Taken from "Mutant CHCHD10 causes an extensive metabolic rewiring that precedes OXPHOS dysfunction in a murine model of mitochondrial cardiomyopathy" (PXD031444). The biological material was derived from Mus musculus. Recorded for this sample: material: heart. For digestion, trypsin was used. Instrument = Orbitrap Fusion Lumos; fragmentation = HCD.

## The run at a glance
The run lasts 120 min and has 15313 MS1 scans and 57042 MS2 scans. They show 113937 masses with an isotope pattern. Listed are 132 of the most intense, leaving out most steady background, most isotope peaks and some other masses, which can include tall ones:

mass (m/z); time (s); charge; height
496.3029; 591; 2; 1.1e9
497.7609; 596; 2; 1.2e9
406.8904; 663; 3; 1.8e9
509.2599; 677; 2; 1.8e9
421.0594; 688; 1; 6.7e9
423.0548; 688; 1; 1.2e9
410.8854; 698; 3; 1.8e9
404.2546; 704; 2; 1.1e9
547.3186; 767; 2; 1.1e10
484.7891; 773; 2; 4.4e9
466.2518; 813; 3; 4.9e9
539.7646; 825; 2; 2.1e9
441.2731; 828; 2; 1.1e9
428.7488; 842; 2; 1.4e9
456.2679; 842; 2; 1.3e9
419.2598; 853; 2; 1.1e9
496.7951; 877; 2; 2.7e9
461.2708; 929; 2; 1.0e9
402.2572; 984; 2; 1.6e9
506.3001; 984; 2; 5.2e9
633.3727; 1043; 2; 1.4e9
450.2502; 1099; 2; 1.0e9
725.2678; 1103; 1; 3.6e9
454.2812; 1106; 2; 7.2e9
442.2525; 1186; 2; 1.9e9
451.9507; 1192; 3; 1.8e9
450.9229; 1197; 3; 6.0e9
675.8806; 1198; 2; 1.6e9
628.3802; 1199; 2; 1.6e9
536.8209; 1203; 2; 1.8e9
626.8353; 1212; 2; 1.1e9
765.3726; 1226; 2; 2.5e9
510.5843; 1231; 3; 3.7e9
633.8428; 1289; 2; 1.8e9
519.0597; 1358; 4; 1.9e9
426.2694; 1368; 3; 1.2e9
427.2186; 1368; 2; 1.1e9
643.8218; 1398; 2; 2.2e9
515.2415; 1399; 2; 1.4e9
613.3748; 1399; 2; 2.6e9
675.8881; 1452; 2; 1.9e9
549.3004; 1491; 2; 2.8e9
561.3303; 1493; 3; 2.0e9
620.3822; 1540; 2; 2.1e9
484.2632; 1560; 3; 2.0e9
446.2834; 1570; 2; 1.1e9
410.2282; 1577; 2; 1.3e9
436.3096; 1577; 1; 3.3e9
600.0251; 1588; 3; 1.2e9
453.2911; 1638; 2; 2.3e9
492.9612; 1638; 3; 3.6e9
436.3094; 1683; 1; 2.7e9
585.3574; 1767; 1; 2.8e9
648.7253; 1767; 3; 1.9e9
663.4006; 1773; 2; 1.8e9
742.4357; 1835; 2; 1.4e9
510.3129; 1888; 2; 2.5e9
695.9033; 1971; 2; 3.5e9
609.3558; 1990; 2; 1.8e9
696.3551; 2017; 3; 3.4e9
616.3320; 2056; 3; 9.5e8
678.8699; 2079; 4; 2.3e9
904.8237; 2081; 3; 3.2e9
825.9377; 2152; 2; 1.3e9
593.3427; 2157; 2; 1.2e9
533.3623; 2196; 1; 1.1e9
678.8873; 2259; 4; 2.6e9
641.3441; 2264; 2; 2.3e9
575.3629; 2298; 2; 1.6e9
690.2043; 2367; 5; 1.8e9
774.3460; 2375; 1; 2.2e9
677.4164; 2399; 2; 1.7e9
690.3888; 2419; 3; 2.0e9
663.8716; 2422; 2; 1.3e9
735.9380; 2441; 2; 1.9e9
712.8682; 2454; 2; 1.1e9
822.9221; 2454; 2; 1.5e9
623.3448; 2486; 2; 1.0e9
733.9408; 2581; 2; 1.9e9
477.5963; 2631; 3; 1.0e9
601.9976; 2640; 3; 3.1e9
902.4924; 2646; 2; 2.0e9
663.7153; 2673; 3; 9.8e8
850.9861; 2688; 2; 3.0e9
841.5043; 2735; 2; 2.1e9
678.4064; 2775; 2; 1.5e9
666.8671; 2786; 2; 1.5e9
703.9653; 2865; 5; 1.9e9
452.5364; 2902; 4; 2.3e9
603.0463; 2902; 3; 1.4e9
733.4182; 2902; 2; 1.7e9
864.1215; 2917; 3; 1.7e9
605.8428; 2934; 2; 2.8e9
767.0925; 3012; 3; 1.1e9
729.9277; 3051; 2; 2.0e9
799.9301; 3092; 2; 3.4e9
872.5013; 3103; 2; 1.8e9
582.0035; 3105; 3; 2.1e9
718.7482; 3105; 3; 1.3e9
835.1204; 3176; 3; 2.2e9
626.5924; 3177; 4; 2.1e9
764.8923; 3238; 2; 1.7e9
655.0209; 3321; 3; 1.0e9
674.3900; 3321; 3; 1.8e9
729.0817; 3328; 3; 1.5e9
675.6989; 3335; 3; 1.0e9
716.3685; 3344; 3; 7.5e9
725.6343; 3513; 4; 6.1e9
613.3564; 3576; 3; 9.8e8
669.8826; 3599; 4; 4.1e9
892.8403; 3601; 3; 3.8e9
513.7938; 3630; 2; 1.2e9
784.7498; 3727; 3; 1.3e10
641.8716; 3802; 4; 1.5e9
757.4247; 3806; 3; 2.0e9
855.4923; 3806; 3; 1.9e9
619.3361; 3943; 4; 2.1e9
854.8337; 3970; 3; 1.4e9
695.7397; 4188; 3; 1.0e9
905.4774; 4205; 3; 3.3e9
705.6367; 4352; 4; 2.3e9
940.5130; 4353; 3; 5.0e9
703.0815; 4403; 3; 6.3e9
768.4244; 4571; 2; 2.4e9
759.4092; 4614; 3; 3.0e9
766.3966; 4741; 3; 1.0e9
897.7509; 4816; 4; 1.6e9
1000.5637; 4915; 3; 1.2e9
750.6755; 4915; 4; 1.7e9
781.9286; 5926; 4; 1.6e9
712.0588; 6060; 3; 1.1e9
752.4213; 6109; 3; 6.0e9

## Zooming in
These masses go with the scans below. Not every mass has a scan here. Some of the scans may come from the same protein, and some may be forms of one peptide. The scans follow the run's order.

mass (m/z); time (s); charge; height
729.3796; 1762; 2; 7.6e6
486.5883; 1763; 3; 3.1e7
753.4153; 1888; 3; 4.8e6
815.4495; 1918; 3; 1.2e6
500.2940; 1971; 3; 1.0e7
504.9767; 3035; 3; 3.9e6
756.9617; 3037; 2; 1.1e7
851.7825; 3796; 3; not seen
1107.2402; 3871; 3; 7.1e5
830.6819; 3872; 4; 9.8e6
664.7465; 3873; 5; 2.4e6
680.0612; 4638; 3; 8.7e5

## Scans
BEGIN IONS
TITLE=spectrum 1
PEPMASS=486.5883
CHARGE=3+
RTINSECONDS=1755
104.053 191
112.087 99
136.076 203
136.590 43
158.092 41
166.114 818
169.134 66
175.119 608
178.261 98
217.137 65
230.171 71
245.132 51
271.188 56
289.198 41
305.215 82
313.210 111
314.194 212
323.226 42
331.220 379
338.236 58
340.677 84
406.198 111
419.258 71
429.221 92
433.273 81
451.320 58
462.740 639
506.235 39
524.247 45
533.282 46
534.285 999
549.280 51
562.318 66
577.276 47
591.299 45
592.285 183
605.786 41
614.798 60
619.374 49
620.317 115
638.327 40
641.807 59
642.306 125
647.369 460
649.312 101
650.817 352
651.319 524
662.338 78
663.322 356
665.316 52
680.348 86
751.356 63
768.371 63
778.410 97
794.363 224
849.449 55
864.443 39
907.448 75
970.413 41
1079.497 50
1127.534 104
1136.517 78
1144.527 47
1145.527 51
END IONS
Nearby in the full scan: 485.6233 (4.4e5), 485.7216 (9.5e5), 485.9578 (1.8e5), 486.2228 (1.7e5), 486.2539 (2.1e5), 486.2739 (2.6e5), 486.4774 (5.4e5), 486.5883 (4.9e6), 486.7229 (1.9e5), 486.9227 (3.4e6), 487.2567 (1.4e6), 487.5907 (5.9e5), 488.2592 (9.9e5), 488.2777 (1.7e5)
Best candidate: [+304.2071]-GGDLMAYDRR
Confidence: 99%
From: Heterogeneous nuclear ribonucleoprotein K (Hnrnpk, P61979)
Peak labels: immonium M (104.05), immonium R-NH3 (112.09), immonium Y (136.08), y1-NH3 (158.09), y2++ (166.11), y1 (175.12), int(LM-CO) (217.14), int(LM) (245.13), cleaved tag (305.22), y2-H2O (313.21), y2-NH3 (314.19), y2 (331.22), y5++ (340.68), y6++ (406.20), b2 (419.26), y3-NH3 (429.22), y7++ (462.74), int(AYDR) (506.24), b3 (534.29), y4-H2O (591.30), y4-NH3 (592.29), a4 (619.37), b4 (647.37), y5-H2O (662.34), y5-NH3 (663.32), y5 (680.35), b5 (778.41), y6-NH3 (794.36), b6 (849.45), y7-NH3 (907.45), y9-NH3 (1079.50), b8 (1127.53)

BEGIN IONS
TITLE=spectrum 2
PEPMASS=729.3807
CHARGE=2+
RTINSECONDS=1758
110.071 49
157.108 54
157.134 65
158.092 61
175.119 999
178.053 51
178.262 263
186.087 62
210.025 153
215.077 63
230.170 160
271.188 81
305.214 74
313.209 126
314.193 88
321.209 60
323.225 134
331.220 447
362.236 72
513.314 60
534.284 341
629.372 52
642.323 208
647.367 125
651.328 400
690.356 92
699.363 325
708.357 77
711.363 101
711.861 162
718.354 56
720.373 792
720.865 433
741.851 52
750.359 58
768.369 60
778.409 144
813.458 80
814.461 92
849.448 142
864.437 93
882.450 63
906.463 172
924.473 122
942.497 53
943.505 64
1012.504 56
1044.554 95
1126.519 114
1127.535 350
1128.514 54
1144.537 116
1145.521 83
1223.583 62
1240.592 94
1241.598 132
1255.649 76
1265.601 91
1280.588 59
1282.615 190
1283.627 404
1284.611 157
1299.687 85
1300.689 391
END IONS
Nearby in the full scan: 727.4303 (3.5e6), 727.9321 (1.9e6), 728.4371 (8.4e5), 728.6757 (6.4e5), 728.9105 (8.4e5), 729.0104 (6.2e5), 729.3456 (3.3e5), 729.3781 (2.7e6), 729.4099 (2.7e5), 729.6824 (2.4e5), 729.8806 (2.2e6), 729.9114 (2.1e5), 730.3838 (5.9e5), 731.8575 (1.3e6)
Same neutral mass as scan 1, in a different charge state and at about the same time. The peaks in common include that scan's b3, b4, b5, b6, b8, y1 and y2.
Best candidate: [+304.2071]-GGDLMAYDRR
Confidence: 99%
From: Heterogeneous nuclear ribonucleoprotein K (Hnrnpk, P61979)
Peak labels: y1-H2O (157.11), y1-NH3 (158.09), y1 (175.12), cleaved tag (305.21), y2-H2O (313.21), y2-NH3 (314.19), y2 (331.22), b1 (362.24), b3 (534.28), b9++ (642.32), b4 (647.37), prec-H2O++ (720.37), prec-NH3++ (720.87), b5 (778.41), b6 (849.45), y7-H2O (906.46), y7 (924.47), b7 (1012.50), b8 (1127.54), a9 (1255.65), b9 (1283.63)

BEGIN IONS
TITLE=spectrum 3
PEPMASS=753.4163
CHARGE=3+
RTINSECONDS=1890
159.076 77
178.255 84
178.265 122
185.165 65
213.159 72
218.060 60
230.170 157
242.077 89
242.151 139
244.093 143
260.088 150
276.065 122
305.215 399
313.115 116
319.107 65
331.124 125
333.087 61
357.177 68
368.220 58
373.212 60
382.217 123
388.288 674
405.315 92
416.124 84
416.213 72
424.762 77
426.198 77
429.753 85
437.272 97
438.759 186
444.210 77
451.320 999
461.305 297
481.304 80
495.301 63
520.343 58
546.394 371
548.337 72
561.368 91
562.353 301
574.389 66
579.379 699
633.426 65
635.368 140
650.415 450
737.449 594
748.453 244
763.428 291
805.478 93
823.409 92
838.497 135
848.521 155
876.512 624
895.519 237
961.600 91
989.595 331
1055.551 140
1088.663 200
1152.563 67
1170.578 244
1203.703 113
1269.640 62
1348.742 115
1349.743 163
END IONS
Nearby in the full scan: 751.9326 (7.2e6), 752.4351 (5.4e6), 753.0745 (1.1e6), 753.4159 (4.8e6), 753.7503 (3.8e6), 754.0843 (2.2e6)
Best candidate: LK[+304.2071]SDGALVDC[+57.0215]GTSAQK[+304.2071]
Confidence: 99%
From: Sepiapterin reductase (Spr, Q91XH5)
Peak labels: int(GT) (159.08), int(LV-CO) (185.17), int(LV) (213.16), int(C[+57.0215]G) (218.06), int(SDG-H2O) (242.08), int(GAL) (242.15), int(DGA) (244.09), int(SDG) (260.09), int(DC[+57.0215]) (276.07), cleaved tag (305.22), int(C[+57.0215]GT) (319.11), int(SDGA) (331.12), int(DC[+57.0215]G) (333.09), int(DGAL) (357.18), b6-H2O++ (429.75), b6++ (438.76), y1 (451.32), b7++ (495.30), int(K[+304.2071]S) (520.34), b2 (546.39), y2-H2O (561.37), y2-NH3 (562.35), y2 (579.38), b3 (633.43), int(K[+304.2071]SD) (635.37), y3 (650.42), y4 (737.45), b4 (748.45), b5 (805.48), y5 (838.50), a6 (848.52), b6 (876.51), y6 (895.52), a7 (961.60), b7 (989.60), y7 (1055.55), b8 (1088.66), y8-H2O (1152.56), y8 (1170.58), y9 (1269.64)

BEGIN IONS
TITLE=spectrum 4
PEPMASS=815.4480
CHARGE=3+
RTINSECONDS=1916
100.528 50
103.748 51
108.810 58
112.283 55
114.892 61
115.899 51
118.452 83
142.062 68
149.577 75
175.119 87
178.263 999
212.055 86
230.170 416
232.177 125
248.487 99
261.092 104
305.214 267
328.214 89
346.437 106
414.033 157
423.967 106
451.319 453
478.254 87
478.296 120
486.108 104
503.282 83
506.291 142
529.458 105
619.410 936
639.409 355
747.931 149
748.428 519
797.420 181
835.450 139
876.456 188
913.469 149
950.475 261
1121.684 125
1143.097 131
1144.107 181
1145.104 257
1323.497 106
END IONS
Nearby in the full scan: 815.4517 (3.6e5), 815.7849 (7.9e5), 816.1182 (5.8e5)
Best candidate: [+304.2071]-GGSLESDGC[+57.0215]PK[+304.2071]EPAK[+304.2071]
Confidence: 99%
From: Methyl-CpG-binding protein 2 (Mecp2, Q9Z2D6)
Peak labels: cleaved tag (305.21), y1 (451.32), a3 (478.30), b3 (506.29), y3 (619.41), y6++ (639.41), y8++ (747.93), b6 (835.45), b12++ (913.47), b7 (950.48)

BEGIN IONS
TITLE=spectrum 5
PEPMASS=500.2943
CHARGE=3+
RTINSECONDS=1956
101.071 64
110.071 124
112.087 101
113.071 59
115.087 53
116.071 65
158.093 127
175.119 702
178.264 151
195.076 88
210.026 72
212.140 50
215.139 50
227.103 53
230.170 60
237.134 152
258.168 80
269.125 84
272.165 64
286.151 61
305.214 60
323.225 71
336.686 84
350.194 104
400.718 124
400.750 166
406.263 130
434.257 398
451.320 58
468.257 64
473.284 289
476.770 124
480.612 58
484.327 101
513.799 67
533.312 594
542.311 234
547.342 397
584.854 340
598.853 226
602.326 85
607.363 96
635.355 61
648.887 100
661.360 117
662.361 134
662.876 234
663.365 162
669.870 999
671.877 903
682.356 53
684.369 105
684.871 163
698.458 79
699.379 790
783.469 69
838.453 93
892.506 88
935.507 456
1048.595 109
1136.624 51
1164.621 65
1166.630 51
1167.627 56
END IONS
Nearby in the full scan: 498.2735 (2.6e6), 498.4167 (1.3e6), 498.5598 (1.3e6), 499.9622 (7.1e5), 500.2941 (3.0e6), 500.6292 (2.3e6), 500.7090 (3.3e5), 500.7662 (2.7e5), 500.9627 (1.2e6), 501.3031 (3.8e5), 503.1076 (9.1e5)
Best candidate: [+304.2071]-ELPRPEGLQR
Confidence: 99%
From: Sepiapterin reductase (Spr, Q91XH5)
Peak labels: immonium Q (101.07), immonium R-NH3 (112.09), y1-NH3 (158.09), y1 (175.12), int(PE) (227.10), y2-NH3 (286.15), cleaved tag (305.21), y6++ (350.19), b4++ (400.75), a1 (406.26), b1 (434.26), y8-NH3++ (468.26), y4 (473.28), y8++ (476.77), b6++ (513.80), y9++ (533.31), b7++ (542.31), b2 (547.34), b8++ (598.85), y5 (602.33), b9++ (662.88), y6-NH3 (682.36), y6 (699.38), b4-NH3 (783.47), y7-NH3 (838.45), y8-NH3 (935.51), y9-NH3 (1048.60)

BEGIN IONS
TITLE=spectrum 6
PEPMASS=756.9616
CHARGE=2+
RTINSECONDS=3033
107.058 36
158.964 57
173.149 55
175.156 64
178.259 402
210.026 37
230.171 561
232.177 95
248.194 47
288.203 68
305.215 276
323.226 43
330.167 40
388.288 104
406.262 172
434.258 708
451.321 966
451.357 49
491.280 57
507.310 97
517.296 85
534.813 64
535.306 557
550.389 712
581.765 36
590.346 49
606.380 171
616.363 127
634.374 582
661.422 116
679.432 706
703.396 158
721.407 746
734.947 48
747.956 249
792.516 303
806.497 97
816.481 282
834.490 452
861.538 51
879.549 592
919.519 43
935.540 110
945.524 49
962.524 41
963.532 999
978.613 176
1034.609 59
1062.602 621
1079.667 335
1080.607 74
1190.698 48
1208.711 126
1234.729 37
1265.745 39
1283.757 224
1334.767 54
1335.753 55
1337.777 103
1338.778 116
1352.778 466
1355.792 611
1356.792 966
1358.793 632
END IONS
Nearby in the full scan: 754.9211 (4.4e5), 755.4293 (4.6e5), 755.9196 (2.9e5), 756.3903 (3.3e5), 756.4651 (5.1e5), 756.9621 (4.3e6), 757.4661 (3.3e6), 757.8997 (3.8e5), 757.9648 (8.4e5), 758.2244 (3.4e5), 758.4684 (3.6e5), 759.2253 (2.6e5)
Best candidate: [+304.2071]-ETVSIEVK[+304.2071]
Confidence: 99%
From: Methyl-CpG-binding protein 2 (Mecp2, Q9Z2D6)
Peak labels: cleaved tag (305.22), int(SIE) (330.17), a1 (406.26), b1 (434.26), y1 (451.32), a2 (507.31), b2-H2O (517.30), b2 (535.31), y2 (550.39), a3 (606.38), b3-H2O (616.36), b3 (634.37), y3-H2O (661.42), y3 (679.43), b4-H2O (703.40), b4 (721.41), prec-H2O++ (747.96), y4 (792.52), a5 (806.50), b5-H2O (816.48), b5 (834.49), y5-H2O (861.54), y5 (879.55), a6 (935.54), b6-H2O (945.52), b6 (963.53), y6 (978.61), a7 (1034.61), b7 (1062.60), y7 (1079.67)

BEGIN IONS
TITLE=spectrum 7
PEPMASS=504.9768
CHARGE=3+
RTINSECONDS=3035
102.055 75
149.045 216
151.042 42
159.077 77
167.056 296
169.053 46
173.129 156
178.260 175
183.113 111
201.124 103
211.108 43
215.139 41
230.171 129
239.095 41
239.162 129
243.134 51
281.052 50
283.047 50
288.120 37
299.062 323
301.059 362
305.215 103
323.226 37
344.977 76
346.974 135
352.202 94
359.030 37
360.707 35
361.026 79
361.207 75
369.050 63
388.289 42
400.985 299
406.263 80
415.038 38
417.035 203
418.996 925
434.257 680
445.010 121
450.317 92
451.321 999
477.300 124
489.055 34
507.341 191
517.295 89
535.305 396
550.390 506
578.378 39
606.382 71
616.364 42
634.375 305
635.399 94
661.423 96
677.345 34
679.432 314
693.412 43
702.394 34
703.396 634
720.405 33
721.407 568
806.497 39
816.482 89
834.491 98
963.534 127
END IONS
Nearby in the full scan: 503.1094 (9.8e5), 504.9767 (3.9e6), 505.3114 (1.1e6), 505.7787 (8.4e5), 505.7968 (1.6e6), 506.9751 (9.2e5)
The same neutral mass as scan 6, at another charge and at about the same time. Recurring here: scan 6's b2, b3, b4, b5, b6, y1, y2 and y3.
Best candidate: [+304.2071]-ETVSIEVK[+304.2071]
Confidence: 99%
From: Methyl-CpG-binding protein 2 (Mecp2, Q9Z2D6)
Peak labels: immonium E (102.06), int(TV-CO) (173.13), int(TV-H2O) (183.11), int(TV) (201.12), int(IE-CO) (215.14), int(IE) (243.13), cleaved tag (305.22), a1 (406.26), b1 (434.26), y1 (451.32), b2-H2O (517.30), b2 (535.31), y2 (550.39), a3 (606.38), b3-H2O (616.36), b3 (634.38), y3-H2O (661.42), y3 (679.43), a4 (693.41), b4-H2O (703.40), b4 (721.41), a5 (806.50), b5-H2O (816.48), b5 (834.49), b6 (963.53)

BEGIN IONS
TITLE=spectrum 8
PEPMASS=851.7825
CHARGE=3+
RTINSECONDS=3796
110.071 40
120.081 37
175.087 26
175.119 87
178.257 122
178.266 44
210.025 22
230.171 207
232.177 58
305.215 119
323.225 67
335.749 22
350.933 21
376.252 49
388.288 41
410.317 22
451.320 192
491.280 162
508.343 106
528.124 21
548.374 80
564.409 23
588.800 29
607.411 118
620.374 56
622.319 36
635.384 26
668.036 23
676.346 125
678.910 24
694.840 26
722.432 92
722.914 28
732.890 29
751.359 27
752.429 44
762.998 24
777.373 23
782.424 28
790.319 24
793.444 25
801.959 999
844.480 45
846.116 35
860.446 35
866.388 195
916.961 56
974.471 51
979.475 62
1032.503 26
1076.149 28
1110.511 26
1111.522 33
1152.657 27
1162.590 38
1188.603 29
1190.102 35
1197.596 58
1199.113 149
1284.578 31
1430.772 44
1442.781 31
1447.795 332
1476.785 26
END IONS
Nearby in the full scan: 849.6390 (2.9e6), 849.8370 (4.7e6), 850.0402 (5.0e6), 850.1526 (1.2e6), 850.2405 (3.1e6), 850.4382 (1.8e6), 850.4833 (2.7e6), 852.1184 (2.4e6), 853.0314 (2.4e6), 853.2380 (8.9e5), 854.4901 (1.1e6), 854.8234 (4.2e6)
Best candidate: [+304.2071]-ADMEDLMSSK[+304.2071]DDVGK[+304.2071]
Confidence: 99%
From: Myosin-10 (Myh10, Q61879)
Peak labels: cleaved tag (305.22), b1 (376.25), y1 (451.32), b2 (491.28), y2 (508.34), y3 (607.41), b3 (622.32), y6++ (635.38), y7++ (678.91), y4 (722.43), b4 (751.36), y10++ (844.48), prec-NH3+++ (846.12), b5 (866.39), b6 (979.48), b7 (1110.51), b7 isotope (1111.52), b9 (1284.58)

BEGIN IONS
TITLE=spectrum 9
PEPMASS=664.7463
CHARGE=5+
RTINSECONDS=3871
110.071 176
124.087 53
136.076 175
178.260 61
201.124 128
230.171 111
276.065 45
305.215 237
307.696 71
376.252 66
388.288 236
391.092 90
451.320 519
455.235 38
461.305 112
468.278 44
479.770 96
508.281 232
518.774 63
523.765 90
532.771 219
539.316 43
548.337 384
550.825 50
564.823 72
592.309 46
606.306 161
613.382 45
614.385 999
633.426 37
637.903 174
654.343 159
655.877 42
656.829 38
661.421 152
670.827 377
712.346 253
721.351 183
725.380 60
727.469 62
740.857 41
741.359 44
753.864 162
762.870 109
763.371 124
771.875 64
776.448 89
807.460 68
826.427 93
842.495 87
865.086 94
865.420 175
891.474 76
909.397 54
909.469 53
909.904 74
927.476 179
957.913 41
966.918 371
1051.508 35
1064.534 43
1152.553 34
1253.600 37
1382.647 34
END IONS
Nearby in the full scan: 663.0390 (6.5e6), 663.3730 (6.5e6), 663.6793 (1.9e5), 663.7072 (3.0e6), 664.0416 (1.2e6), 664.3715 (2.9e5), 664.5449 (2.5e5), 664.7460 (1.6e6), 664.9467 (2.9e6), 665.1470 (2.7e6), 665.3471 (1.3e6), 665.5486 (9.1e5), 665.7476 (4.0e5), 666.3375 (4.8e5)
Best candidate: [+304.2071]-AYDATTHFETTC[+57.0215]DDIK[+304.2071]DIYK[+304.2071]
Confidence: 99%
From: Rab GDP dissociation inhibitor beta (Gdi2, Q61598)
Peak labels: immonium H (110.07), immonium Y (136.08), int(C[+57.0215]D) (276.07), cleaved tag (305.22), y2++ (307.70), b1 (376.25), int(C[+57.0215]DD) (391.09), y1 (451.32), b7-H2O++ (523.77), b7++ (532.77), b2 (539.32), int(K[+304.2071]D) (548.34), b8++ (606.31), y2 (614.39), y5++ (637.90), b3 (654.34), int(DIK[+304.2071]) (661.42), b9++ (670.83), b10-H2O++ (712.35), b10++ (721.35), b4 (725.38), y3 (727.47), b11-H2O++ (762.87), b11-H2O++ isotope (763.37), b11++ (771.88), int(DDIK[+304.2071]) (776.45), b5 (826.43), y4 (842.50), b17+++ (865.09), b17+++ isotope (865.42), b13++ (909.40), b6-H2O (909.47), b13++ isotope (909.90), b6 (927.48), b14-H2O++ (957.91), b14++ (966.92), b7 (1064.53)

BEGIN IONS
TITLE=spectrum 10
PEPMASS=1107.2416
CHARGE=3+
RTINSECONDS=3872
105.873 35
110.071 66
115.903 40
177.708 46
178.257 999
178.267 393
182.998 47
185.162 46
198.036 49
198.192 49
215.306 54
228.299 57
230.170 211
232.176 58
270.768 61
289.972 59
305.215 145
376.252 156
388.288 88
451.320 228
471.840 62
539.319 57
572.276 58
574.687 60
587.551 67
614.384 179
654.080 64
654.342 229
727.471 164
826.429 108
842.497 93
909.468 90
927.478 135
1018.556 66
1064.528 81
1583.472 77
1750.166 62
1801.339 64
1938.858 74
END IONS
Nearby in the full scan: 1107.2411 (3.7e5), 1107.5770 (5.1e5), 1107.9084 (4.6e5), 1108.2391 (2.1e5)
The same neutral mass as scan 9, at another charge and at about the same time. Recurring here: that scan's b3, b5, b6, b7, y1, y2, y3 and y4.
Best candidate: [+304.2071]-AYDATTHFETTC[+57.0215]DDIK[+304.2071]DIYK[+304.2071]
Confidence: 99%
From: Rab GDP dissociation inhibitor beta (Gdi2, Q61598)
Peak labels: immonium H (110.07), cleaved tag (305.22), b1 (376.25), y1 (451.32), b2 (539.32), y2 (614.38), b3 (654.34), y3 (727.47), b5 (826.43), y4 (842.50), b6-H2O (909.47), b6 (927.48), b7 (1064.53)

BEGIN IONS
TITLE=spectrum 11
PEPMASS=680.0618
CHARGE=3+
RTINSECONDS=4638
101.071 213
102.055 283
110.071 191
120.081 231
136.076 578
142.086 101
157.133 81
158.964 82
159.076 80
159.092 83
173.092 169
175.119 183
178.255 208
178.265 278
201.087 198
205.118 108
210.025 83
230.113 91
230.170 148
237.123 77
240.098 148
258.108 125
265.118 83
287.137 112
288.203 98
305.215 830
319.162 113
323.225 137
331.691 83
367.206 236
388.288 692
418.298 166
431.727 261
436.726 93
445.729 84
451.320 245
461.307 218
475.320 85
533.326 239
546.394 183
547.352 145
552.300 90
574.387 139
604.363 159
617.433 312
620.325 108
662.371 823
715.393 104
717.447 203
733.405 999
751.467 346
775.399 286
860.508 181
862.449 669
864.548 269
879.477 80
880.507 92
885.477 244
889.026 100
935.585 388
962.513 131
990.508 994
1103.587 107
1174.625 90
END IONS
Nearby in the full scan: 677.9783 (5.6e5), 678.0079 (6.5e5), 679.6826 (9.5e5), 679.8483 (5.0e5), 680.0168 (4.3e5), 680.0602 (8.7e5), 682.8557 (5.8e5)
Best candidate: [+304.2071]-DLEAQIEAANK[+304.2071]AR with an M+1 precursor
Confidence: 95%
From: Myosin-10 (Myh10, Q61879)
Peak labels: immonium Q (101.07), immonium E (102.06), y1 (175.12), cleaved tag (305.22), b2 (533.33), b3 (662.37), b4-H2O (715.39), b4 (733.41), b7 (1103.59), b8 (1174.63)

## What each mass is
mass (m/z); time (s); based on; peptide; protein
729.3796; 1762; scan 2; [+304.2071]-GGDLMAYDRR; Hnrnpk
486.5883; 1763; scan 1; [+304.2071]-GGDLMAYDRR; Hnrnpk
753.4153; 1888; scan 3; LK[+304.2071]SDGALVDC[+57.0215]GTSAQK[+304.2071]; Spr
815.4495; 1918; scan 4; [+304.2071]-GGSLESDGC[+57.0215]PK[+304.2071]EPAK[+304.2071]; Mecp2
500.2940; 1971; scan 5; [+304.2071]-ELPRPEGLQR; Spr
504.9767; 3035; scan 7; [+304.2071]-ETVSIEVK[+304.2071]; Mecp2
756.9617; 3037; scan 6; [+304.2071]-ETVSIEVK[+304.2071]; Mecp2
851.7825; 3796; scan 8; [+304.2071]-ADMEDLMSSK[+304.2071]DDVGK[+304.2071]; Myh10
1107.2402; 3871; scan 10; [+304.2071]-AYDATTHFETTC[+57.0215]DDIK[+304.2071]DIYK[+304.2071]; Gdi2
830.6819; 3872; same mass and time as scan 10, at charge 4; [+304.2071]-AYDATTHFETTC[+57.0215]DDIK[+304.2071]DIYK[+304.2071]; Gdi2
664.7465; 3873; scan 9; [+304.2071]-AYDATTHFETTC[+57.0215]DDIK[+304.2071]DIYK[+304.2071]; Gdi2
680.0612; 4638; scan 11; [+304.2071]-DLEAQIEAANK[+304.2071]AR with an M+1 precursor; Myh10

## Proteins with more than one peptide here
- Scans 3 and 5: 2 peptides of Sepiapterin reductase (Spr, Q91XH5). These scans cover residues 86-95 and 226-241 of its 262 residues.
- Scans 4, 6 and 7: 2 peptides of Methyl-CpG-binding protein 2 (Mecp2, Q9Z2D6). These scans cover residues 310-317 and 419-433 of its 484 residues.
- Scans 8 and 11: 2 peptides of Myosin-10 (Myh10, Q61879). These scans cover residues 1511-1525 and 1628-1640 of its 1976 residues.